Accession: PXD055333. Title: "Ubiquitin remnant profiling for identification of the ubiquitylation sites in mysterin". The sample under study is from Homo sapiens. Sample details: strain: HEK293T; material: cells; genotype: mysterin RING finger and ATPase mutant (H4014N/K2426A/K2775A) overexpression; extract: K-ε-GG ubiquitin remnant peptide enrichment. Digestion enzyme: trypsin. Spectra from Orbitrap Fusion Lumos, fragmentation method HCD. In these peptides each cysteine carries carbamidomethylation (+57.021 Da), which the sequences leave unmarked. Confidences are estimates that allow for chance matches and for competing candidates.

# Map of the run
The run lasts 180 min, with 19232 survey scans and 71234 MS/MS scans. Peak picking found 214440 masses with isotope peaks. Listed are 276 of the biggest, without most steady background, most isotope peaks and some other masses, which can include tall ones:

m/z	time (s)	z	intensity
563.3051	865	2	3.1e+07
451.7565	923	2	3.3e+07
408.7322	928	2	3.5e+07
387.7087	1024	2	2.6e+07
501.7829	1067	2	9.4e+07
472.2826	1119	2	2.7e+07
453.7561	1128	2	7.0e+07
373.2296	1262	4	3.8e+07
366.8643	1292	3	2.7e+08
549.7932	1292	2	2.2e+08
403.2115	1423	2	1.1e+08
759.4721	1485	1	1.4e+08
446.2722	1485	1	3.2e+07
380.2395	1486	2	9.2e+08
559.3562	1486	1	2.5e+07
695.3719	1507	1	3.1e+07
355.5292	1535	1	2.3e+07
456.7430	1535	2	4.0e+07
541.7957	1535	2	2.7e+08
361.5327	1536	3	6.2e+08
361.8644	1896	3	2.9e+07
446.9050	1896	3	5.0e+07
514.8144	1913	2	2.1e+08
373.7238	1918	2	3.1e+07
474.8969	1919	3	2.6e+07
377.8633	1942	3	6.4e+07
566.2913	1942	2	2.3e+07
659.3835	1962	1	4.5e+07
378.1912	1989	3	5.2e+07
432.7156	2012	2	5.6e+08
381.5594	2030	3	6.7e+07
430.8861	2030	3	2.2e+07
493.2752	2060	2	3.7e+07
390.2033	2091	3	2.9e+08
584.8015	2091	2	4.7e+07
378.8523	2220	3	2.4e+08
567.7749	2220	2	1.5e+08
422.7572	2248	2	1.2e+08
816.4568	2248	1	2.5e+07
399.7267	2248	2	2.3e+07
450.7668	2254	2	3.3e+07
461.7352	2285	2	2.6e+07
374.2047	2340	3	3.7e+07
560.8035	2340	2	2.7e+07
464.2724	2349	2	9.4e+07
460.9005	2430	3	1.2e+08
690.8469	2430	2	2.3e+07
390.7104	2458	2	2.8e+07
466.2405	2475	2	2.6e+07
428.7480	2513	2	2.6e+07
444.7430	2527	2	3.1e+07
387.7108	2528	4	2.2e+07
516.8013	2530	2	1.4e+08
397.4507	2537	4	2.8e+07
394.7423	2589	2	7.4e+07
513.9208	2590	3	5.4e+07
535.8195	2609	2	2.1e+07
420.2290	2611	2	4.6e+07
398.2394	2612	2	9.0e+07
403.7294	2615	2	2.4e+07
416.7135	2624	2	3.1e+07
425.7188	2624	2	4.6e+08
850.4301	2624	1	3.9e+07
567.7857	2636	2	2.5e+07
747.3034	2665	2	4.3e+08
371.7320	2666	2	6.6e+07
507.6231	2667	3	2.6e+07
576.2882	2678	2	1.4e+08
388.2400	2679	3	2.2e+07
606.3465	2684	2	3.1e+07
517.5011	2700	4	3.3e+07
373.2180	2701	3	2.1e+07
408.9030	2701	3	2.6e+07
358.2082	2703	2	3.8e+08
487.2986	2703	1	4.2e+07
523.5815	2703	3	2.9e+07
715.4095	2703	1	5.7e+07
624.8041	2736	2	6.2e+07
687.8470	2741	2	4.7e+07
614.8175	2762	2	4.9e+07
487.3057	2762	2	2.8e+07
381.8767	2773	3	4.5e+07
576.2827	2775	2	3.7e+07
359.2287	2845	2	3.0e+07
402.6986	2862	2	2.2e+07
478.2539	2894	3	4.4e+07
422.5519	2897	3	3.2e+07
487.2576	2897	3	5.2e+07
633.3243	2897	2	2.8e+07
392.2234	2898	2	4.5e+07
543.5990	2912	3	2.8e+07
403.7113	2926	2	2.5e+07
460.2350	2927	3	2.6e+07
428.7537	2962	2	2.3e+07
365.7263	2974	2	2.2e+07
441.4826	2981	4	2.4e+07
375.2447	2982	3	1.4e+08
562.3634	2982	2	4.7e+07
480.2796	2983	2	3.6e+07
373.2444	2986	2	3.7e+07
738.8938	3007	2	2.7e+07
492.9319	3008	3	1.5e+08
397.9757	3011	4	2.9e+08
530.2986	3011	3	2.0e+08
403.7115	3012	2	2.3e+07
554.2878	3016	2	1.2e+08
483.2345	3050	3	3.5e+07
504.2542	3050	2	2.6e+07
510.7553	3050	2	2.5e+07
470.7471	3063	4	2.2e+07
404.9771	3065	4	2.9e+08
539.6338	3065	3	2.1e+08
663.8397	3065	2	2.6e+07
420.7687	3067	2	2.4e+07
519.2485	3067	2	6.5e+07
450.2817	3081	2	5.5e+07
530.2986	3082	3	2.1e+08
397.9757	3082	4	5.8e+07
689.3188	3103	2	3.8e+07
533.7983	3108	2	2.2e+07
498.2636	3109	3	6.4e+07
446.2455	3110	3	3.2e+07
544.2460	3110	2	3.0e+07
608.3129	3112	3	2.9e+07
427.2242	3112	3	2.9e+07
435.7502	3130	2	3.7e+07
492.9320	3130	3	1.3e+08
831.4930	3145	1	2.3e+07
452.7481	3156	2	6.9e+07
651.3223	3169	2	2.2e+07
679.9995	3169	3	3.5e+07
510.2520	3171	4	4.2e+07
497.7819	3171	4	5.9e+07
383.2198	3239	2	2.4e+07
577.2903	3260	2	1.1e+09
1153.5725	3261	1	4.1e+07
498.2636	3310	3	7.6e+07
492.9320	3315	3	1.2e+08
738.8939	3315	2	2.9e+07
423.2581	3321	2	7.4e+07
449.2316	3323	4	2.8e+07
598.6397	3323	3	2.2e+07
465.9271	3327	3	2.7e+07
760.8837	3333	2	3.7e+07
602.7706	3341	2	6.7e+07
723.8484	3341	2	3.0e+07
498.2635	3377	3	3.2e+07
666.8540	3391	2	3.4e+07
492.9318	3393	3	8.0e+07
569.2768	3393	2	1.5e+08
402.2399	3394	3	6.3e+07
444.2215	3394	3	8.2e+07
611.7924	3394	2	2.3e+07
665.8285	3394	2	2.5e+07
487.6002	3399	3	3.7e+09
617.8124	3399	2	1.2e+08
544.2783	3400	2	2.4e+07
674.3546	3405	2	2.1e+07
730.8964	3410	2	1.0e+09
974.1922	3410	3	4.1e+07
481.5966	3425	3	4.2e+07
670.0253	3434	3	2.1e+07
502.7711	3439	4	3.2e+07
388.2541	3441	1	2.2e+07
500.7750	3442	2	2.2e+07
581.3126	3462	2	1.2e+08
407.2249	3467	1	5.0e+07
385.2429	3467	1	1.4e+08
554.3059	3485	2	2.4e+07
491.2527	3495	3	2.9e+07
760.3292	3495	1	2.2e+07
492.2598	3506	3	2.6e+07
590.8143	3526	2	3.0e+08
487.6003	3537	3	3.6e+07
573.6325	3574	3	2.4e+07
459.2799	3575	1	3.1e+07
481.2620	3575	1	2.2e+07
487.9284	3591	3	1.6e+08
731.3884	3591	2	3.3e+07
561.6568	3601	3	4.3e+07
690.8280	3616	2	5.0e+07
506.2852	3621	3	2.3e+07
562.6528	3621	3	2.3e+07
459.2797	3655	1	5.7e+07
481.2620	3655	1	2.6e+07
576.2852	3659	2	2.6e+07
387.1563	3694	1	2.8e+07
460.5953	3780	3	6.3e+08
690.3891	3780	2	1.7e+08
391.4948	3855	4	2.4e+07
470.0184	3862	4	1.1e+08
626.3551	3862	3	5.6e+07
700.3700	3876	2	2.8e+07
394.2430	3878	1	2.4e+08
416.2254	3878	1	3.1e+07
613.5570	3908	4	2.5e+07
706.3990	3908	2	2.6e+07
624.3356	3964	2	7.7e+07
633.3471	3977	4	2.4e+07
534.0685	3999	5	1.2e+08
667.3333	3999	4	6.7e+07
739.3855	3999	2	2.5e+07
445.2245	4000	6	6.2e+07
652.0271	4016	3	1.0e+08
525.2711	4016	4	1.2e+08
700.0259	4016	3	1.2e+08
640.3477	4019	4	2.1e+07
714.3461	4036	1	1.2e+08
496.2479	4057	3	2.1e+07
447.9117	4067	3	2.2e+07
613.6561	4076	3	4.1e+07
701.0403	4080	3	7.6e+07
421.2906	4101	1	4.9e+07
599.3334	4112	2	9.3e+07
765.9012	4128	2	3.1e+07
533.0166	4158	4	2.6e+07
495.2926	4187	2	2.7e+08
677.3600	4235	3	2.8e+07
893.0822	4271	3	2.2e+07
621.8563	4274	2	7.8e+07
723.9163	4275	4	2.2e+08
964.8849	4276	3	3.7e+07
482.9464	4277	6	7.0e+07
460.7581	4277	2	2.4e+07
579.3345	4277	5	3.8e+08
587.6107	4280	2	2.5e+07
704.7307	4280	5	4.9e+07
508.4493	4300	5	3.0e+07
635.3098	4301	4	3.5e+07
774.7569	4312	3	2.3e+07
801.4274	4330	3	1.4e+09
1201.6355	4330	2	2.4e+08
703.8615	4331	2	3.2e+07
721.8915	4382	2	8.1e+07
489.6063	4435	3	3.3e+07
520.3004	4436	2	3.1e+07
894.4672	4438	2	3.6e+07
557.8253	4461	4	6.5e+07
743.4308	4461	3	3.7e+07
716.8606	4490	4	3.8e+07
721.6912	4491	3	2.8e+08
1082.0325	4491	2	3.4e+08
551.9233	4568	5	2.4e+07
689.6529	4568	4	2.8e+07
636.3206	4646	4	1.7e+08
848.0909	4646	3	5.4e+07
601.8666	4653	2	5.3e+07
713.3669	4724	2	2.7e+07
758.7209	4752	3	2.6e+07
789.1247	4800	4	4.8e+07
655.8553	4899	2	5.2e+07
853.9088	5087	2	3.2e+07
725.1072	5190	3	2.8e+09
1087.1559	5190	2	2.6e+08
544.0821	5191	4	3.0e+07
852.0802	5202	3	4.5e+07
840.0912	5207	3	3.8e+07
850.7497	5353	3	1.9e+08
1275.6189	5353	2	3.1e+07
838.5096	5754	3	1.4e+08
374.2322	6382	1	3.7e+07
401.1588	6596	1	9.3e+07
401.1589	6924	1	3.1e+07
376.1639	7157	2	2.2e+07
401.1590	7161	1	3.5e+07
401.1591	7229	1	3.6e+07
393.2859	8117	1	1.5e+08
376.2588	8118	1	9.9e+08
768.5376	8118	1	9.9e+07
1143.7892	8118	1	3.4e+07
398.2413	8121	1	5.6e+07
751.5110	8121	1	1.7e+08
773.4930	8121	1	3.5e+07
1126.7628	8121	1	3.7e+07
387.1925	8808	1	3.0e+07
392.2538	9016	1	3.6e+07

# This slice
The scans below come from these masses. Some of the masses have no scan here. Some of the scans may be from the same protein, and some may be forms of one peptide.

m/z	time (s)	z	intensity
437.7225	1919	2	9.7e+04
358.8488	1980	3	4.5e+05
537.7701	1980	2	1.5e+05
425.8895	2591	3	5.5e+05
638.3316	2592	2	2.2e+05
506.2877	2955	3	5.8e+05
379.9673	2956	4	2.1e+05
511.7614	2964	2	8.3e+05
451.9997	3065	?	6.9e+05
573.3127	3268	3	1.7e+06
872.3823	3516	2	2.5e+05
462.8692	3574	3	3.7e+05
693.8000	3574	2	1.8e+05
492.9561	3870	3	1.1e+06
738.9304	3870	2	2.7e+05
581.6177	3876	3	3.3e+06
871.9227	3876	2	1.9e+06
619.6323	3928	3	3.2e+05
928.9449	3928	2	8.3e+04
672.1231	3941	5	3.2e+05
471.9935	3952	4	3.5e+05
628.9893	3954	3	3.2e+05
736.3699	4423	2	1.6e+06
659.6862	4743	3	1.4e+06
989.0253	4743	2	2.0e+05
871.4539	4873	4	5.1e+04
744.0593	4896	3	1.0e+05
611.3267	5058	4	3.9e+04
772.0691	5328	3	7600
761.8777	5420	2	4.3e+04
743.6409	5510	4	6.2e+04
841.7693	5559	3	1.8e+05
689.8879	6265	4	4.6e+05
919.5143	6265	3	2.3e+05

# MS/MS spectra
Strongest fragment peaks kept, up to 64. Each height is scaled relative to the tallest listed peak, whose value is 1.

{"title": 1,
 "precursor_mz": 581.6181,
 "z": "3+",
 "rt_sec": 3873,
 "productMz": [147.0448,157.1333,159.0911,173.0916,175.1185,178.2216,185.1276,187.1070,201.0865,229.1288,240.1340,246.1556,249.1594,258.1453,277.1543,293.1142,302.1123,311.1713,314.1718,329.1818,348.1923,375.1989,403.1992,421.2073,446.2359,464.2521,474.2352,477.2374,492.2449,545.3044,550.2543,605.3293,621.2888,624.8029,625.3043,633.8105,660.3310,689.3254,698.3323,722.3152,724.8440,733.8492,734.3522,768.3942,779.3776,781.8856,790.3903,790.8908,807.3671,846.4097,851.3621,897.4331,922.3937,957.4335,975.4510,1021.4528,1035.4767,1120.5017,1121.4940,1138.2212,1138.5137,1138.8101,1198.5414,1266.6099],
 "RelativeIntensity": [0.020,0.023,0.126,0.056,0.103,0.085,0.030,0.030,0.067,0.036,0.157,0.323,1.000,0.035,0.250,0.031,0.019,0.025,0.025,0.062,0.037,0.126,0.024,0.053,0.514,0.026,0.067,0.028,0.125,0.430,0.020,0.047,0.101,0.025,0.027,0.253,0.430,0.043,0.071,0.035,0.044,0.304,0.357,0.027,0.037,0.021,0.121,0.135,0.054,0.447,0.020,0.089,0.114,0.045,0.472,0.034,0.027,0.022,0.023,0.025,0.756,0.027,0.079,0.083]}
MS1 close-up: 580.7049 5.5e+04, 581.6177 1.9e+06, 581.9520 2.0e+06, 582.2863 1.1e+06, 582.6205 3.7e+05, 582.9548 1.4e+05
What it could be: {"YLAEKYEWDVAEAR": "99%"}
Source protein: Elongation factor 2 (EEF2, P13639)
Fragment ions: {"y1": 175.1185, "y2": 246.1556, "y3": 375.1989, "y4": 446.2359, "y5": 545.3044, "y6": 660.3310, "y7": 846.4097, "y8": 975.4510, "y9": 1138.5137, "y10": 1266.6099, "y10++": 633.8105, "y11++": 698.3323, "y12++": 733.8492, "y13++": 790.3903, "b2": 277.1543, "b3": 348.1923, "b4": 477.2374, "b5": 605.3293, "b6": 768.3942, "b7": 897.4331, "b9": 1198.5414, "y2-NH3": 229.1288, "y8-H2O": 957.4335, "y9-H2O": 1120.5017, "y9-NH3": 1121.4940, "y10-H2O++": 624.8029, "y11-H2O++": 689.3254, "y12-H2O++": 724.8440, "a2": 249.1594, "internal LA-CO": 157.1333, "internal AE-CO": 173.0916, "internal LA": 185.1276, "internal AE": 201.0865, "internal EK-H2O": 240.1340, "internal EK": 258.1453, "internal YE": 293.1142, "internal WD": 302.1123, "internal AEK-H2O": 311.1713, "internal LAE": 314.1718, "internal AEK": 329.1818, "internal EKY-H2O": 403.1992, "internal EKY": 421.2073, "internal AEKY": 492.2449, "internal EKYE": 550.2543, "imm W": 159.0911, "y10-H2O++ 13C": 625.3043, "y12++ 13C": 734.3522, "y13++ 13C": 790.8908}

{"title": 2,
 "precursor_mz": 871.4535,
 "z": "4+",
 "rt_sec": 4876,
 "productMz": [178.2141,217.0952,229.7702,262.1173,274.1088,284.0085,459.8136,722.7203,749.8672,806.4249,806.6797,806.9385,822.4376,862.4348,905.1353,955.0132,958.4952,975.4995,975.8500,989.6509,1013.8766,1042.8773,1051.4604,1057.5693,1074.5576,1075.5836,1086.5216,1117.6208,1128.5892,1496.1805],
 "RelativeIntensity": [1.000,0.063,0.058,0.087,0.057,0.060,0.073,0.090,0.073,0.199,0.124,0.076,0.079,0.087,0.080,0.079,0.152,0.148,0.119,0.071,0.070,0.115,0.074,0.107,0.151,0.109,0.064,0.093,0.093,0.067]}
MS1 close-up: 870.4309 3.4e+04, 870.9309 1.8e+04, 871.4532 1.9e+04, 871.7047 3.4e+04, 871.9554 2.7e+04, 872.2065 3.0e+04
What it could be: {"FNPSLNVVDK[GG]IHQNTPLHWAVAAGNVNAVDK": "60%"}
Source protein: Palmitoyltransferase ZDHHC13 (ZDHHC13, Q8IUH4), if the peptide is right
Fragment ions: {"y10": 958.4952, "y11": 1057.5693, "y12": 1128.5892, "y26+++": 975.4995, "b2": 262.1173, "b29+++": 1074.5576, "y16-H2O++": 822.4376}

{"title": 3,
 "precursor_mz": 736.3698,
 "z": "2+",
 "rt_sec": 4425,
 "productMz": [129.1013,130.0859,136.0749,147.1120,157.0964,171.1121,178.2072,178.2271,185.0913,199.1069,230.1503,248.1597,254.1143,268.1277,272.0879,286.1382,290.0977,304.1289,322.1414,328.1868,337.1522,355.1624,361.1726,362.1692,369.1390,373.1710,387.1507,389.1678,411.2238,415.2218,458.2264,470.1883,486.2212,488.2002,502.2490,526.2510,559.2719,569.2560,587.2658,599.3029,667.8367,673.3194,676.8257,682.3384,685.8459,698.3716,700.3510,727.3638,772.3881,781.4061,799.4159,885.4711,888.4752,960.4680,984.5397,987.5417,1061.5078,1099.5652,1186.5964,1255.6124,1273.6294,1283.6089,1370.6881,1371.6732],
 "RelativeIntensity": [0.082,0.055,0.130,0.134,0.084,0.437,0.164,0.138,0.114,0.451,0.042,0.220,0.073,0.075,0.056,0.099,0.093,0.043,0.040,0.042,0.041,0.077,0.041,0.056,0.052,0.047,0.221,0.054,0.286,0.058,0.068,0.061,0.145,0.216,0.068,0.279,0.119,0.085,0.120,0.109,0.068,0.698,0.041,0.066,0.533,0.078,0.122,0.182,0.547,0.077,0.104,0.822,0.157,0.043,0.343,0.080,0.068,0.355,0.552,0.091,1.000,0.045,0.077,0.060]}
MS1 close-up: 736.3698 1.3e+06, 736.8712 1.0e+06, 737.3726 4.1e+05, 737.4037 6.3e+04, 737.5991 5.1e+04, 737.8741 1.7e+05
What it could be: {"TPSSDVLVFDYTK": "99%"}
Source protein: Histone-binding protein RBBP7 (RBBP7, Q16576) (or a close relative)
Fragment ions: {"y1": 147.1120, "y2": 248.1597, "y3": 411.2238, "y4": 526.2510, "y5": 673.3194, "y6": 772.3881, "y7": 885.4711, "y8": 984.5397, "y9": 1099.5652, "y10": 1186.5964, "y11": 1273.6294, "y12": 1370.6881, "y12++": 685.8459, "b2": 199.1069, "b3": 286.1382, "b4": 373.1710, "b5": 488.2002, "b6": 587.2658, "b7": 700.3510, "b8": 799.4159, "b10": 1061.5078, "y1-H2O": 129.1013, "y1-NH3": 130.0859, "y2-H2O": 230.1503, "y11-H2O": 1255.6124, "b3-H2O": 268.1277, "b4-H2O": 355.1624, "b5-H2O": 470.1883, "b6-H2O": 569.2560, "b7-H2O": 682.3384, "b8-H2O": 781.4061, "a2": 171.1121, "a6": 559.2719, "precursor-H2O++": 727.3638, "internal PS-CO": 157.0964, "internal PS": 185.0913, "internal SSD-H2O": 272.0879, "internal SSD": 290.0977, "internal DVL": 328.1868, "internal VFD": 362.1692, "internal PSSD": 387.1507, "internal SSDV": 389.1678, "internal PSSDV": 486.2212, "internal PSSDVL": 599.3029, "imm Y": 136.0749}

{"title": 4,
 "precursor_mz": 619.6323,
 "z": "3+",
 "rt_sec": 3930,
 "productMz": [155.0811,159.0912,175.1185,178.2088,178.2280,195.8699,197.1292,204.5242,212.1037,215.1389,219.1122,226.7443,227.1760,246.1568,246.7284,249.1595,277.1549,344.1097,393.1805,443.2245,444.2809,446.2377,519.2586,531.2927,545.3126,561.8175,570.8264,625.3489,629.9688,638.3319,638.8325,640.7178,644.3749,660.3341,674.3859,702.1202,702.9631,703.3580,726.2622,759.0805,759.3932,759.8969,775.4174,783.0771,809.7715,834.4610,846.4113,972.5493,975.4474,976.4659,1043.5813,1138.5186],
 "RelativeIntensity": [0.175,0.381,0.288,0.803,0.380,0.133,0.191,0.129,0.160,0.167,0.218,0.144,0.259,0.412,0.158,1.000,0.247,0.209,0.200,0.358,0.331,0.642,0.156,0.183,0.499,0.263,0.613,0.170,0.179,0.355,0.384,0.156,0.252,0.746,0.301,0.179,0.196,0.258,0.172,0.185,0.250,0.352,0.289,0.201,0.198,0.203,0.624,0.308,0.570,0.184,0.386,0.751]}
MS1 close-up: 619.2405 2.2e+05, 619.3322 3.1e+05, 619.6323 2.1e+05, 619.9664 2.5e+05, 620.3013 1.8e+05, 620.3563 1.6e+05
Compared with scan 1, this peptide measures about 114.04 Da heavier. The peaks in common include that scan's y1, y2, y4, y5, y6, y7, y8 and y9.
What it could be: {"YLAEK[GG]YEWDVAEAR": "99%"}
Source protein: Elongation factor 2 (EEF2, P13639)
Fragment ions: {"y1": 175.1185, "y2": 246.1568, "y4": 446.2377, "y5": 545.3126, "y6": 660.3341, "y7": 846.4113, "y8": 975.4474, "y9": 1138.5186, "b2": 277.1549, "a2": 249.1595, "internal AEK[GG]": 443.2245, "imm W": 159.0912}

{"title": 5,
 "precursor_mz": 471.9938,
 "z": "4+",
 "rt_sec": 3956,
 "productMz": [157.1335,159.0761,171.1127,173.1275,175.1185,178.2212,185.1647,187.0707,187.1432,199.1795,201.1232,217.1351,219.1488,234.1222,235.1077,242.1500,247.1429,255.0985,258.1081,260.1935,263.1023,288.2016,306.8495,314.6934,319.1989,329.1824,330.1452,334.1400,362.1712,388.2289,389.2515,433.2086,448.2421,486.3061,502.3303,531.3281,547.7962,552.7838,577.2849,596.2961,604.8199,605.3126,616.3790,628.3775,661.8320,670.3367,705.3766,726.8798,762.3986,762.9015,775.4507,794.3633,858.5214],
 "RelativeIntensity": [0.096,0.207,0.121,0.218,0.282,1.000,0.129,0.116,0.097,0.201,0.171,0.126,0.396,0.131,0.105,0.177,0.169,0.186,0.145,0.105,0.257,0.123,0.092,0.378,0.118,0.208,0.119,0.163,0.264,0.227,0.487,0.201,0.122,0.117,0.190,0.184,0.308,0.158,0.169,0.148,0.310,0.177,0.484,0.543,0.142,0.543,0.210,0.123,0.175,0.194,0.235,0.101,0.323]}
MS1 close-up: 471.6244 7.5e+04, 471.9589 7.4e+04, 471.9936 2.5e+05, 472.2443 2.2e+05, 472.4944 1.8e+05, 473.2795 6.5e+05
What it could be: {"VFDAIMNFK[GG]KEETAK": "95%"}
Source protein: Elongation factor 2 (EEF2, P13639)
Fragment ions: {"y3": 319.1989, "y4": 448.2421, "y5": 577.2849, "y6": 705.3766, "y8++": 547.7962, "y9++": 604.8199, "y10++": 670.3367, "y11++": 726.8798, "y12++": 762.3986, "b2": 247.1429, "b3": 362.1712, "b4": 433.2086, "y2-NH3": 201.1232, "y9-NH3++": 596.2961, "y10-NH3++": 661.8320, "a2": 219.1488, "internal FDA": 334.1400, "y12++ 13C": 762.9015}

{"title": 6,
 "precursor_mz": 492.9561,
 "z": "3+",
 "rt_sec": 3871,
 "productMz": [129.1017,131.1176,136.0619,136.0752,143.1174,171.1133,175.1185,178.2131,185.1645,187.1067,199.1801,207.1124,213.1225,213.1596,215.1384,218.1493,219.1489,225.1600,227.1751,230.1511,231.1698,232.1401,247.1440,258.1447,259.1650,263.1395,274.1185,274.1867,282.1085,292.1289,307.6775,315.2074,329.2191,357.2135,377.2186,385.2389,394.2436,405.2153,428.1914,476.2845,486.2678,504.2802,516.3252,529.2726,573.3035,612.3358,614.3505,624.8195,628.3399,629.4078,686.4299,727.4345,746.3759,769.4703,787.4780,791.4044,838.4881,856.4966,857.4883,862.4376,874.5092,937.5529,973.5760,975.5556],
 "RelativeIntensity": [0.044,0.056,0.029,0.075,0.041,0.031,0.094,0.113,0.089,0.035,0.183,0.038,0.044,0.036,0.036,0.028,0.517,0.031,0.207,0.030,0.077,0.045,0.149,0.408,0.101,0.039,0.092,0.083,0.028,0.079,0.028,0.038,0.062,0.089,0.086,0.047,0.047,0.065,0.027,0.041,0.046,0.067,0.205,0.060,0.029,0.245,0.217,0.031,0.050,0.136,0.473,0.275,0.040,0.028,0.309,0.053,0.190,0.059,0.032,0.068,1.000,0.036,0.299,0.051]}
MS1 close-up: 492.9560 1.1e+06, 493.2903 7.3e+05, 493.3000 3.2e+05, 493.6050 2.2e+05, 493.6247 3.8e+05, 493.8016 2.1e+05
What it could be: {"VFSGLVSTGLK[GG]VR": "99%"}
Source protein: Elongation factor 2 (EEF2, P13639)
Fragment ions: {"y1": 175.1185, "y2": 274.1867, "y3": 516.3252, "y4": 629.4078, "y4++": 315.2074, "y5": 686.4299, "y6": 787.4780, "y6++": 394.2436, "y7": 874.5092, "y8": 973.5760, "b2": 247.1440, "b5": 504.2802, "y6-H2O": 769.4703, "y6-H2O++": 385.2389, "y7-H2O": 856.4966, "y7-NH3": 857.4883, "b5-H2O": 486.2678, "a2": 219.1489, "a5": 476.2845, "internal GL-CO": 143.1174, "internal GL": 171.1133, "internal LV-CO": 185.1645, "internal VS": 187.1067, "internal LV": 213.1596, "internal SGL": 258.1447, "internal FSG-H2O": 274.1185, "internal FSG": 292.1289, "internal SGLV": 357.2135, "internal FSGL": 405.2153}

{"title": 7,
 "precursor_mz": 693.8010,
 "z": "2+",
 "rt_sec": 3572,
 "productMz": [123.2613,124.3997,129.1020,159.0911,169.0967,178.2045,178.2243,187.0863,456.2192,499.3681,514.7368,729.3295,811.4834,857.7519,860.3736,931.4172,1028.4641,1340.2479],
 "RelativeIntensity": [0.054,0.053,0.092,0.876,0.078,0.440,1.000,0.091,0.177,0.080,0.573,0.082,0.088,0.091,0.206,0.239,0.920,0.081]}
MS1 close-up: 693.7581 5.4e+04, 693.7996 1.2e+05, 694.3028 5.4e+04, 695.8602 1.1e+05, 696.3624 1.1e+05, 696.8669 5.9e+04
What it could be: {"DGWPAMCIHGDK": "90%"}
Source protein: Probable ATP-dependent RNA helicase DDX17 (DDX17, Q92841)
Fragment ions: {"y4": 456.2192, "y6": 729.3295, "y7": 860.3736, "y8": 931.4172, "y9": 1028.4641, "y9++": 514.7368, "y1-H2O": 129.1020, "internal PA": 169.0967, "imm W": 159.0911}

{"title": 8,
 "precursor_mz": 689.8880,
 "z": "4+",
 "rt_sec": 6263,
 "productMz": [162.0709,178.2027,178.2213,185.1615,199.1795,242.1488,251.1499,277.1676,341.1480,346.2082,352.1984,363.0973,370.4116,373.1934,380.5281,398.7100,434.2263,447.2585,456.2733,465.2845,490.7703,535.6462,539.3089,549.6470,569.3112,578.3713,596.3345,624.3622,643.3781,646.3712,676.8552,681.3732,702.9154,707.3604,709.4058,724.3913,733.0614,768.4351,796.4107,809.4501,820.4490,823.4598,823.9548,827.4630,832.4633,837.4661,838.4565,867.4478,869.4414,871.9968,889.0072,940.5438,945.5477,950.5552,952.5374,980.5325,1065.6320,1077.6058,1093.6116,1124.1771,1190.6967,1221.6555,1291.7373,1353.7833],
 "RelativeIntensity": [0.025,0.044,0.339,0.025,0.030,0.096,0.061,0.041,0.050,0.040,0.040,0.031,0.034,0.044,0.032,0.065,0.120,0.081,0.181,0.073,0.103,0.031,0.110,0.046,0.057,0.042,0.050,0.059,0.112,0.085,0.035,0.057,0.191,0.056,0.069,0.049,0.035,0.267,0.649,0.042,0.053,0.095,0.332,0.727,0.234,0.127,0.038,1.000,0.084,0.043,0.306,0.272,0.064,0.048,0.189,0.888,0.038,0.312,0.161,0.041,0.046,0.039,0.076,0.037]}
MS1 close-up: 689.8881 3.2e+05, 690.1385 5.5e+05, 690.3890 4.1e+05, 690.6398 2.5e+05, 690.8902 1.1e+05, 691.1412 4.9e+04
What it could be: {"RWLPAGDALLQMITIHLPSPVTAQK": "99%"}
Source protein: Elongation factor 2 (EEF2, P13639)
Fragment ions: {"y3": 346.2082, "y4": 447.2585, "y6": 643.3781, "y8": 827.4630, "y9": 940.5438, "y10": 1077.6058, "y10++": 539.3089, "y11": 1190.6967, "y12": 1291.7373, "y12++": 646.3712, "y13++": 702.9154, "y14++": 768.4351, "y15++": 832.4633, "y16++": 889.0072, "y17++": 945.5477, "b3": 456.2733, "b4++": 277.1676, "b5": 624.3622, "b7": 796.4107, "b7++": 398.7100, "b8": 867.4478, "b8++": 434.2263, "b9": 980.5325, "b9++": 490.7703, "b10": 1093.6116, "b12++": 676.8552, "y8-H2O": 809.4501, "y15-H2O++": 823.4598, "y15-NH3++": 823.9548, "b13-H2O++": 724.3913, "a9": 952.5374, "internal LQ": 242.1488, "internal IH": 251.1499, "internal PAGD": 341.1480, "internal TIH": 352.1984, "internal LQM": 373.1934, "internal ITIH": 465.2845}

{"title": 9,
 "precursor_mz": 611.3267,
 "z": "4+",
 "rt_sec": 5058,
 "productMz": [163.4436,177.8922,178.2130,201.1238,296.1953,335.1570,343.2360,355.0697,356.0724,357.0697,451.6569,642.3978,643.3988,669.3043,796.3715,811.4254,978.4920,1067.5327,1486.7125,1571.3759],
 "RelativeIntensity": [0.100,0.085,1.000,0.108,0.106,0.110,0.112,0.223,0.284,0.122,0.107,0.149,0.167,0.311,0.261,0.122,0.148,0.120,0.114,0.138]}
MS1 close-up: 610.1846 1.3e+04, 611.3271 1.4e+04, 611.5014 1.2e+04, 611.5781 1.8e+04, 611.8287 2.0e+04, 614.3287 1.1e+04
What it could be: {"KLTWLYQLSK[GG]GELVTNCFK": "60%"}
Source protein: Cullin-1 (CUL1, Q13616), if the peptide is right
Fragment ions: {"y5": 669.3043, "y5++": 335.1570, "y9": 1067.5327, "b3": 343.2360, "b5": 642.3978}

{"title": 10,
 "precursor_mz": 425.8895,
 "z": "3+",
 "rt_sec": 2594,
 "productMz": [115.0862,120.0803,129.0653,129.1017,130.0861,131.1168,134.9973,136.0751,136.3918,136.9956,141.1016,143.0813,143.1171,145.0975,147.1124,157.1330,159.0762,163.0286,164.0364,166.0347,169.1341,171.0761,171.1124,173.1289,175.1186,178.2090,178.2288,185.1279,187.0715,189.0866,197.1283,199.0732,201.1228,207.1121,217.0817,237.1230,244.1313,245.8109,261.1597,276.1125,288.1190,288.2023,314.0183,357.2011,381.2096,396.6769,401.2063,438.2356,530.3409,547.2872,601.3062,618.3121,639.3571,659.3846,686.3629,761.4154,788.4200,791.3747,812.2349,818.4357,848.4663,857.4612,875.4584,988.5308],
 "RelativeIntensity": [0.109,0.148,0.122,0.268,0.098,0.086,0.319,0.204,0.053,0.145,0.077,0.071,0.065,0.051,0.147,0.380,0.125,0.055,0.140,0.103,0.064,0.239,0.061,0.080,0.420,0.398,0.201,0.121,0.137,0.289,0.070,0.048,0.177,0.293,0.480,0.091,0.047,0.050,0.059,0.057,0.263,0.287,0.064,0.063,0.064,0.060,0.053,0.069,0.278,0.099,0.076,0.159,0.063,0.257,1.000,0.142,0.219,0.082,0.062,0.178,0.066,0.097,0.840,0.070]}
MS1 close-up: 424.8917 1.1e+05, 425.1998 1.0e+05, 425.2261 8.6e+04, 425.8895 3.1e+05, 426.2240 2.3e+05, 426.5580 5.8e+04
What it could be: {"TDAISEEK[GG]LR": "99%"}
Source protein: Small COPII coat GTPase SAR1A (SAR1A, Q9NR31)
Fragment ions: {"y1": 175.1186, "y2": 288.2023, "y3": 530.3409, "y4": 659.3846, "y5": 788.4200, "y6": 875.4584, "y6++": 438.2356, "y7": 988.5308, "b2": 217.0817, "b3": 288.1190, "b4": 401.2063, "b2-H2O": 199.0732, "a2": 189.0866}

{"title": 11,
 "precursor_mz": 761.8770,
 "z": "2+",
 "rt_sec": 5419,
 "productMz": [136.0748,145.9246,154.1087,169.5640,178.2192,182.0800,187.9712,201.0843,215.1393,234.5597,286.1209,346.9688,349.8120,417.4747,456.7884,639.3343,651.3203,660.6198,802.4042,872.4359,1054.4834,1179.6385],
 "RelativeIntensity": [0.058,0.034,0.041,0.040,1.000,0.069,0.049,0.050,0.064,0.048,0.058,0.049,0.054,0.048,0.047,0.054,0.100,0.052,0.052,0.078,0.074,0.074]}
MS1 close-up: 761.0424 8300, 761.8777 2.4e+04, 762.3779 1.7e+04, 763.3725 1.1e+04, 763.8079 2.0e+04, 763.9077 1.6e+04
What it could be: unidentified

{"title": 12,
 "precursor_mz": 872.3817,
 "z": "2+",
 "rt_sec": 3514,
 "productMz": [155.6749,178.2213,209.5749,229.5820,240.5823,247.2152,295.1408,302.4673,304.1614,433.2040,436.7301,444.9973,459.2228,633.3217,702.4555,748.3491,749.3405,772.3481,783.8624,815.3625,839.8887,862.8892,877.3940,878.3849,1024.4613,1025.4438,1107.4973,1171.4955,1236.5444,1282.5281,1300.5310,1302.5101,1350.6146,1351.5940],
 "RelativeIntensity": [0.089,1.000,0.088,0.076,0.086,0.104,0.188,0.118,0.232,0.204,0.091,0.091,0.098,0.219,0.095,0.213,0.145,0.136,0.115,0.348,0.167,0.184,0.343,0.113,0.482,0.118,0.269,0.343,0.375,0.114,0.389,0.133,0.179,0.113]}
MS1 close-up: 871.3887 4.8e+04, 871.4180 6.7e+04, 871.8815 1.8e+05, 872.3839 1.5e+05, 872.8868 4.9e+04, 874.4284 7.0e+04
What it could be: {"[Acetyl]-MASKEMFEDTVEER": "90%"}
Source protein: Histone-binding protein RBBP7 (RBBP7, Q16576)
Fragment ions: {"y2": 304.1614, "y3": 433.2040, "y5": 633.3217, "y6": 748.3491, "y7": 877.3940, "y8": 1024.4613}

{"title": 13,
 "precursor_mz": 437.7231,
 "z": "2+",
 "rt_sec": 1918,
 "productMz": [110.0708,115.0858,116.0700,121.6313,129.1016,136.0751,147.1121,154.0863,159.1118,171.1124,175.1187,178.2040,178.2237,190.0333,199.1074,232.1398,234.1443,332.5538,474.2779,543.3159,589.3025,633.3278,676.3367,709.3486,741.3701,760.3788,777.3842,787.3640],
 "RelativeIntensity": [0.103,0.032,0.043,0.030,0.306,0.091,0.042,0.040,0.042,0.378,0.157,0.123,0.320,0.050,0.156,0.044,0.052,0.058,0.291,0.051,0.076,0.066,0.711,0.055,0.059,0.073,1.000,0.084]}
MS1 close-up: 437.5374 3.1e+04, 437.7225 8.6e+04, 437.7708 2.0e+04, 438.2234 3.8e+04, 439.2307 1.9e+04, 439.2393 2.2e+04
What it could be: {"PTSDK[GG]GR": "99%"}
Source protein: Elongation factor 2 (EEF2, P13639)
Fragment ions: {"y1": 175.1187, "y2": 232.1398, "y3": 474.2779, "y4": 589.3025, "y5": 676.3367, "y6": 777.3842, "b2": 199.1074, "a2": 171.1124}

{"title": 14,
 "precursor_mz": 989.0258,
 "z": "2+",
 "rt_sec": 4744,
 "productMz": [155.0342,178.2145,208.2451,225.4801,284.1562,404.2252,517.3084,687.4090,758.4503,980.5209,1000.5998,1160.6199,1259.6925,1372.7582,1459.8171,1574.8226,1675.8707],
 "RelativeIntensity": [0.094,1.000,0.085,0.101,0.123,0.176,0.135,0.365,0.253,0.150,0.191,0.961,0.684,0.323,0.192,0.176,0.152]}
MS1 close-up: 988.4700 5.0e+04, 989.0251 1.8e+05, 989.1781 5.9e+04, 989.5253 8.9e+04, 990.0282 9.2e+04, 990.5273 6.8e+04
What it could be: {"STLTDSLVCK[GG]AGIIASAR": "99%"}
Source protein: Elongation factor 2 (EEF2, P13639)
Fragment ions: {"y4": 404.2252, "y5": 517.3084, "y7": 687.4090, "y8": 758.4503, "y9": 1000.5998, "y10": 1160.6199, "y11": 1259.6925, "y12": 1372.7582, "y13": 1459.8171, "y14": 1574.8226, "y15": 1675.8707, "b3-H2O": 284.1562, "precursor-NH3++": 980.5209}

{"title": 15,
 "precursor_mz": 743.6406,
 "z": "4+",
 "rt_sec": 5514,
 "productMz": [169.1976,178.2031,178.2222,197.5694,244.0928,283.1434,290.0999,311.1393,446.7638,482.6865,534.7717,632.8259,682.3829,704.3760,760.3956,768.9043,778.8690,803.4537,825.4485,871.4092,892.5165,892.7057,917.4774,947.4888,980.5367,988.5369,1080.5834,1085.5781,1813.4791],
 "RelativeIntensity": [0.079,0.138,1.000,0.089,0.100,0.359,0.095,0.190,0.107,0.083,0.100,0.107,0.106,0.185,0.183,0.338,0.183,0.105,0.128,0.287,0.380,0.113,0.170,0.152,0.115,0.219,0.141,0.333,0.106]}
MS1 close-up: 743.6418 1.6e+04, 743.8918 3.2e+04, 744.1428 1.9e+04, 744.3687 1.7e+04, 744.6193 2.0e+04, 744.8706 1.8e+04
What it could be: {"FYISK[GG]GAVVDQLGGDLNSTPLHWAIR": "90%"}
Source protein: Palmitoyltransferase ZDHHC13 (ZDHHC13, Q8IUH4)
Fragment ions: {"y5": 682.3829, "y7": 892.5165, "y7++": 446.7638, "y9": 1080.5834, "y14++": 768.9043, "y15++": 825.4485, "b2": 311.1393, "b8": 980.5367, "y14-NH3++": 760.3956, "a2": 283.1434}

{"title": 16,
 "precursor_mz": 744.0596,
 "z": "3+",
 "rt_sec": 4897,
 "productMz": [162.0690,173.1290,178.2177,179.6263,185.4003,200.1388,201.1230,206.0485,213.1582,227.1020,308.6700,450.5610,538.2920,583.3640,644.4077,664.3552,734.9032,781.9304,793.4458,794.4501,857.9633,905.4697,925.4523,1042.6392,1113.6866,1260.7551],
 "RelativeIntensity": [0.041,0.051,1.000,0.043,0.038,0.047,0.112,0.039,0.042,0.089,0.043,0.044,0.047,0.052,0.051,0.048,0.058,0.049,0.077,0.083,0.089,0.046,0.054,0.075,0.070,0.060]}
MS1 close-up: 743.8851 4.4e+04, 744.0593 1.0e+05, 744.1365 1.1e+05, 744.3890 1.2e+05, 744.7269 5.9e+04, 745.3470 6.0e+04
What it could be: not identified

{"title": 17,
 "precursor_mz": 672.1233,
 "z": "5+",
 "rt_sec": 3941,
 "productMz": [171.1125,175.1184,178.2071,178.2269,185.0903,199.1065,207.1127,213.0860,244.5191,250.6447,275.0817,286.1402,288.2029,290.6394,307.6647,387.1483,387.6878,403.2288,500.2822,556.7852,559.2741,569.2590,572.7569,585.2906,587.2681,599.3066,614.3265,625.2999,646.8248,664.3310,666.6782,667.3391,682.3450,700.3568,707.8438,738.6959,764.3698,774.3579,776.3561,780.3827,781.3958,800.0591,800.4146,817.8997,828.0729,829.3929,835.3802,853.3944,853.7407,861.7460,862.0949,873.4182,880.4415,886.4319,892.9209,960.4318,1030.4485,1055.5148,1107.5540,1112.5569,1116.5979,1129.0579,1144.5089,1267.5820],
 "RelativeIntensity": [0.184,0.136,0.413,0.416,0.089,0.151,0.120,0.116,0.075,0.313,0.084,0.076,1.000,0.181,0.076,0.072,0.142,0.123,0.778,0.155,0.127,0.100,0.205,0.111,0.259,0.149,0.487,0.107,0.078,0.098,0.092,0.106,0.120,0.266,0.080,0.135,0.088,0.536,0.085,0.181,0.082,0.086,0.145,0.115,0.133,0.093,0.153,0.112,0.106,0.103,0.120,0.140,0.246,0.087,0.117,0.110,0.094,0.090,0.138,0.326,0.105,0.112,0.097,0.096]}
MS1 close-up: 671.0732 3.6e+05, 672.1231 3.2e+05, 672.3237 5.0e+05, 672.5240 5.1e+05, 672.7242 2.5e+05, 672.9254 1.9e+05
Compared with scan 3, the neutral mass is about 1884.86 Da heavier. The peaks in common include scan 3's b2, b3, b6 and b7.
What it could be: {"TPSSDVLVFDYTKHPAK[GG]PDPSGECNPDLR": "60%", "TPSSDVLVFDYTK[GG]HPAKPDPSGECNPDLR": "40%"}
The site of the modification is ambiguous.
Source protein: Histone-binding protein RBBP7 (RBBP7, Q16576)
Fragment ions under the best match: {"y1": 175.1184, "y2": 288.2029, "y3": 403.2288, "y4": 500.2822, "y4++": 250.6447, "y5": 614.3265, "y5++": 307.6647, "y6": 774.3579, "y6++": 387.6878, "y8": 960.4318, "y10": 1144.5089, "y10++": 572.7569, "y14++": 835.3802, "y21+++": 853.3944, "y22+++": 886.4319, "b2": 199.1065, "b3": 286.1402, "b6": 587.2681, "b7": 700.3568, "b23+++": 861.7460, "b6-H2O": 569.2590, "b7-H2O": 682.3450, "b8-H2O": 781.3958, "a2": 171.1125, "a6": 559.2741, "internal PS": 185.0903, "internal PD": 213.0860, "internal CN": 275.0817, "internal PSSD": 387.1483, "internal PSSDVL": 599.3066}

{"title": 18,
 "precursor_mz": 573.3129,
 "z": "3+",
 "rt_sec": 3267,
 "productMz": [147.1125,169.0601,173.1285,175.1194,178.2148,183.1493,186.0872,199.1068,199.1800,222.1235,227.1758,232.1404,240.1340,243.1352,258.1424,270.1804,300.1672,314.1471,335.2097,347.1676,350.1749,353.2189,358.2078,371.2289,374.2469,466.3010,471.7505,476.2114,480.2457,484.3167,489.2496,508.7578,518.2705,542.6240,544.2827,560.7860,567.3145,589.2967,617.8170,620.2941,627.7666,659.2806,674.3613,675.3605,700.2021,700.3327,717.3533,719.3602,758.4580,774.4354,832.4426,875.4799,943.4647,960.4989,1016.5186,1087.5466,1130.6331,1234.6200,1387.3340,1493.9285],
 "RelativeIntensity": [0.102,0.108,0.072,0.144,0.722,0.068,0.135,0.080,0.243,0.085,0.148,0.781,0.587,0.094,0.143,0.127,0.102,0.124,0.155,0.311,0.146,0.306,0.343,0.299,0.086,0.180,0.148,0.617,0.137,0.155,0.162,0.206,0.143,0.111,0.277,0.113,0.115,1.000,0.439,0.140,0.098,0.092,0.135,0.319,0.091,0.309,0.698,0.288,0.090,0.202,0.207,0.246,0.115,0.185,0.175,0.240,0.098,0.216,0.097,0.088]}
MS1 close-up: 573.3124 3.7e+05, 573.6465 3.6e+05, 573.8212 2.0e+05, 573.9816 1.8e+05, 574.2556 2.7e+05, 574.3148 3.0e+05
What it could be: not identified

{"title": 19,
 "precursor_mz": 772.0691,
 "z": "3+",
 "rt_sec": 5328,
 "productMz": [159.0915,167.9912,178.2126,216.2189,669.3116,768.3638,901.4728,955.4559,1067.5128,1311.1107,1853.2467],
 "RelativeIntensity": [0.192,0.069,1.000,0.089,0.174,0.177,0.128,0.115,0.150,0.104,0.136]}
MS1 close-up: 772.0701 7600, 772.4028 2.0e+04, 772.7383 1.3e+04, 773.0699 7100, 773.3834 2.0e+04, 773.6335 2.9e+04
What it could be: {"LTWLYQLSK[GG]GELVTNCFK": "60%"}
Source protein: Cullin-1 (CUL1, Q13616), if the peptide is right
Fragment ions: {"y5": 669.3116, "y6": 768.3638, "y9": 1067.5128, "b7-NH3": 901.4728, "imm W": 159.0915}

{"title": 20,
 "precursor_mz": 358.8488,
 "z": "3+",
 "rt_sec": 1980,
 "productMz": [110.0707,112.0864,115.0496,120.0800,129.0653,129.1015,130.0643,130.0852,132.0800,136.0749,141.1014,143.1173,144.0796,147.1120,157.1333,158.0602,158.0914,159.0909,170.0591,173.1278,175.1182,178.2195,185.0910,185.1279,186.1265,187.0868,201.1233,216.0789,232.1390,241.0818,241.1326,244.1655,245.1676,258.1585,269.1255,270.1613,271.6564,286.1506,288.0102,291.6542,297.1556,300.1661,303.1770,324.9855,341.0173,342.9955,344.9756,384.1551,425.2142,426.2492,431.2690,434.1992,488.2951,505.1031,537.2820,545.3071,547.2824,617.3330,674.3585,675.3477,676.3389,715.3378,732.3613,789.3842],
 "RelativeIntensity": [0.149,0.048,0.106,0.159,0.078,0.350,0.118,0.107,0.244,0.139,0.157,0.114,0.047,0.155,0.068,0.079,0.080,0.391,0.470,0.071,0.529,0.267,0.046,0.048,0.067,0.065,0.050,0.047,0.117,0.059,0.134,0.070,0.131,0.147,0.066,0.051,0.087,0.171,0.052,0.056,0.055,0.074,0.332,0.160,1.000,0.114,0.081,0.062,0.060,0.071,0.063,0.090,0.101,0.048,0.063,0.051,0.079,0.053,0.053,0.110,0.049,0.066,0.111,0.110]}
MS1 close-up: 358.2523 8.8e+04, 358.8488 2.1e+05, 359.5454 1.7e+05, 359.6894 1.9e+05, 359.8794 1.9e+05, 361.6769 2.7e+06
What it could be: {"WVDEK[GG]QR": "99%"}
Source protein: E3 ubiquitin-protein ligase MARCHF5 (MARCHF5, Q9NX47)
Fragment ions: {"y1": 175.1182, "y2": 303.1770, "y3": 545.3071, "y4": 674.3585, "y5": 789.3842, "b2": 286.1506, "y1-NH3": 158.0914, "a2": 258.1585, "imm R-NH3": 112.0864, "imm W": 159.0909}

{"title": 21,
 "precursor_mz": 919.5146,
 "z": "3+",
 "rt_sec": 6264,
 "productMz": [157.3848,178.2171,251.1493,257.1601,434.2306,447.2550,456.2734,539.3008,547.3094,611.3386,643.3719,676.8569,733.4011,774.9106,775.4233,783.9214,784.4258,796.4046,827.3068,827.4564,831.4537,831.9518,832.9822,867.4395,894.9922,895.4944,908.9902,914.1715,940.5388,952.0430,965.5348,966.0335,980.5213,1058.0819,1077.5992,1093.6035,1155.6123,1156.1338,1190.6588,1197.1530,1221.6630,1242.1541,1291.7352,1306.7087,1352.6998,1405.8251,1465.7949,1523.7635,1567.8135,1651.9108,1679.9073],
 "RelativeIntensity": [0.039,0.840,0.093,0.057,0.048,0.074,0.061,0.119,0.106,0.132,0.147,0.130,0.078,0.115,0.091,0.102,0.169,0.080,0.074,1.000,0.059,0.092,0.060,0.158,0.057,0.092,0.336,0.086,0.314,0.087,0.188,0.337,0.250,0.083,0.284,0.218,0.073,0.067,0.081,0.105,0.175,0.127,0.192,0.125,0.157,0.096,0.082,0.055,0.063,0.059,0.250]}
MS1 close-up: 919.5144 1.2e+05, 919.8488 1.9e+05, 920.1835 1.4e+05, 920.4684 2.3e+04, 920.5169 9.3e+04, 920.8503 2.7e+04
Same neutral mass as scan 8, at another charge and at about the same time. Shared peaks include scan 8's b12++, y4, y6, y8, y9, y10, y10++ and y12.
What it could be: {"RWLPAGDALLQMITIHLPSPVTAQK": "99%"}
Source protein: Elongation factor 2 (EEF2, P13639)
Fragment ions: {"y4": 447.2550, "y6": 643.3719, "y8": 827.4564, "y9": 940.5388, "y10": 1077.5992, "y10++": 539.3008, "y11": 1190.6588, "y12": 1291.7352, "b3": 456.2734, "b7": 796.4046, "b8": 867.4395, "b8++": 434.2306, "b9": 980.5213, "b10": 1093.6035, "b10++": 547.3094, "b11": 1221.6630, "b11++": 611.3386, "b12": 1352.6998, "b12++": 676.8569, "b13": 1465.7949, "b13++": 733.4011, "b14++": 783.9214, "b15": 1679.9073, "b16++": 908.9902, "b17++": 965.5348, "b21++": 1155.6123, "y2-H2O": 257.1601, "y20-H2O++": 1058.0819, "b14-H2O++": 774.9106, "b14-NH3++": 775.4233, "b15-H2O++": 831.4537, "b15-NH3++": 831.9518, "b22-H2O++": 1197.1530, "internal IH": 251.1493, "b14++ 13C": 784.4258, "b17++ 13C": 966.0335}

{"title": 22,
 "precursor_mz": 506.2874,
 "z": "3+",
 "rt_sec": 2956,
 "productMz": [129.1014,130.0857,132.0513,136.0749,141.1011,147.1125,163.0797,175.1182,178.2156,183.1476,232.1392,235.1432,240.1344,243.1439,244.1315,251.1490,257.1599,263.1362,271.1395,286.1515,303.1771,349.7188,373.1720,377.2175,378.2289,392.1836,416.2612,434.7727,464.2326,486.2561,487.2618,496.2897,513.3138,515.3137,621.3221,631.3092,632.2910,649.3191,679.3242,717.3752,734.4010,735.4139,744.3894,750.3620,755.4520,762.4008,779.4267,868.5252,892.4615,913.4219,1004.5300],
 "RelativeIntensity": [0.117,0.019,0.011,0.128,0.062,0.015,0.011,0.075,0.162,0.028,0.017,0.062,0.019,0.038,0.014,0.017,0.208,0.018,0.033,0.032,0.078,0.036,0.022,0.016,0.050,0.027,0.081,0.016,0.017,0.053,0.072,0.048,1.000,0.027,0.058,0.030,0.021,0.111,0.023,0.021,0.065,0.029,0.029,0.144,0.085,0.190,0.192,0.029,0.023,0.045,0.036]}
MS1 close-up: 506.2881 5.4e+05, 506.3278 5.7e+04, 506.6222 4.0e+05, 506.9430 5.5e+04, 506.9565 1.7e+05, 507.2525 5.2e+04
What it could be: {"KEDLYLK[GG]PIQR": "99%"}
Source protein: Elongation factor 2 (EEF2, P13639)
Fragment ions: {"y1": 175.1182, "y2": 303.1771, "y3": 416.2612, "y4": 513.3138, "y4++": 257.1599, "y5": 755.4520, "y5++": 378.2289, "y6": 868.5252, "y6++": 434.7727, "b3": 373.1720, "b4": 486.2561, "b5": 649.3191, "b6": 762.4008, "b7": 1004.5300, "y2-NH3": 286.1515, "y4-NH3": 496.2897, "b2-H2O": 240.1344, "b5-H2O": 631.3092, "b5-NH3": 632.2910, "b6-H2O": 744.3894, "a5": 621.3221, "internal DLY": 392.1836, "imm Y": 136.0749}

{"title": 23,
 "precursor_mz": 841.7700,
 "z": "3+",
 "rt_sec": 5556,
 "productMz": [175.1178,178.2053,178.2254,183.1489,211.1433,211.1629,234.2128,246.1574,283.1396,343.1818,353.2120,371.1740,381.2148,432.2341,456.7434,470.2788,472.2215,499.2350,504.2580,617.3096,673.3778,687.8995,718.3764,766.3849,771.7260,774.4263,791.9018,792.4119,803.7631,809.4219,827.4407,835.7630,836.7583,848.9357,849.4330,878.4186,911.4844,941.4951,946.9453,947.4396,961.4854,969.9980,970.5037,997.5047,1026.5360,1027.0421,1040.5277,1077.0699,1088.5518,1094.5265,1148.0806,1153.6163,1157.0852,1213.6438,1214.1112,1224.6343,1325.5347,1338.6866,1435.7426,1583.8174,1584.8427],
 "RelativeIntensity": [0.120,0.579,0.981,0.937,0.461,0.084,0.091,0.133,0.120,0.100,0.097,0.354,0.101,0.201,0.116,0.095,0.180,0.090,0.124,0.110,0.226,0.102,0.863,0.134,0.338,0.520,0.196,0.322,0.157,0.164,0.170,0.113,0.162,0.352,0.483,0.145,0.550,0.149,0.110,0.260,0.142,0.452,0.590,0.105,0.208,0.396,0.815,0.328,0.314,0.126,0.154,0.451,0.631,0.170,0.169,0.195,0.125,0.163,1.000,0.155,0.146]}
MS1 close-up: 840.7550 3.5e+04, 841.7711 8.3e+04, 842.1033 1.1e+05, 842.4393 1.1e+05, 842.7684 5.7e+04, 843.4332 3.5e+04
What it could be: unassigned

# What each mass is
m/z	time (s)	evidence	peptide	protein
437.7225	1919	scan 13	PTSDK[GG]GR	EEF2
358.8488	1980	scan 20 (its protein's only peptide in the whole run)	WVDEK[GG]QR	MARCHF5 (rests on one peptide)
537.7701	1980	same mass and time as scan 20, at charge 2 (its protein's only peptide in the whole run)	WVDEK[GG]QR	MARCHF5 (rests on one peptide)
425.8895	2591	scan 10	TDAISEEK[GG]LR	SAR1A
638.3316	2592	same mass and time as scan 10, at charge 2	TDAISEEK[GG]LR	SAR1A
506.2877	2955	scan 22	KEDLYLK[GG]PIQR	EEF2
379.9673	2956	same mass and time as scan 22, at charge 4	KEDLYLK[GG]PIQR	EEF2
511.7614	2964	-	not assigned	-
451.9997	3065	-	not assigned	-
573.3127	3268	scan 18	not assigned	-
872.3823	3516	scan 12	[Acetyl]-MASKEMFEDTVEER	RBBP7
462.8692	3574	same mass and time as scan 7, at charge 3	DGWPAMCIHGDK	DDX17
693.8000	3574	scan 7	DGWPAMCIHGDK	DDX17
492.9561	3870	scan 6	VFSGLVSTGLK[GG]VR	EEF2
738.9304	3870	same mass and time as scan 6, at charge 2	VFSGLVSTGLK[GG]VR	EEF2
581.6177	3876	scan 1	YLAEKYEWDVAEAR	EEF2
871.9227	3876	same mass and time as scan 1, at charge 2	YLAEKYEWDVAEAR	EEF2
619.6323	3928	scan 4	YLAEK[GG]YEWDVAEAR	EEF2
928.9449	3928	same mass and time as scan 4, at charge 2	YLAEK[GG]YEWDVAEAR	EEF2
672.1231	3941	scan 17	TPSSDVLVFDYTKHPAK[GG]PDPSGECNPDLR (site uncertain)	RBBP7
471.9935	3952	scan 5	VFDAIMNFK[GG]KEETAK	EEF2
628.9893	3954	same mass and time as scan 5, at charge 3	VFDAIMNFK[GG]KEETAK	EEF2
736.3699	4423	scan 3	TPSSDVLVFDYTK	RBBP7 (or a close relative)
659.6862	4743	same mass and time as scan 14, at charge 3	STLTDSLVCK[GG]AGIIASAR	EEF2
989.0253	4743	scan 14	STLTDSLVCK[GG]AGIIASAR	EEF2
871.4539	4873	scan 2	FNPSLNVVDK[GG]IHQNTPLHWAVAAGNVNAVDK (uncertain)	ZDHHC13, if the peptide is right
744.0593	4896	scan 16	not assigned	-
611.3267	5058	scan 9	KLTWLYQLSK[GG]GELVTNCFK (uncertain)	CUL1, if the peptide is right
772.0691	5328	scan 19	LTWLYQLSK[GG]GELVTNCFK (uncertain)	CUL1, if the peptide is right
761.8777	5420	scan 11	not assigned	-
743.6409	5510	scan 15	FYISK[GG]GAVVDQLGGDLNSTPLHWAIR	ZDHHC13
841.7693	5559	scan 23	not assigned	-
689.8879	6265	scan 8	RWLPAGDALLQMITIHLPSPVTAQK	EEF2
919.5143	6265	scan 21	RWLPAGDALLQMITIHLPSPVTAQK	EEF2

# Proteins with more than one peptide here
- Scans 1, 4, 5, 6, 8, 13, 14, 21 and 22: 7 peptides of Elongation factor 2 (EEF2, P13639). These scans cover residues 33-50, 300-314, 342-366, 403-409, 416-428, 439-449 and 634-647 of its 858 residues.
- Scans 3, 12 and 17: 3 peptides of Histone-binding protein RBBP7 (RBBP7, Q16576). These scans cover residues 1-14 and 143-171 of its 425 residues. 1 of the peptides could also come from a close relative.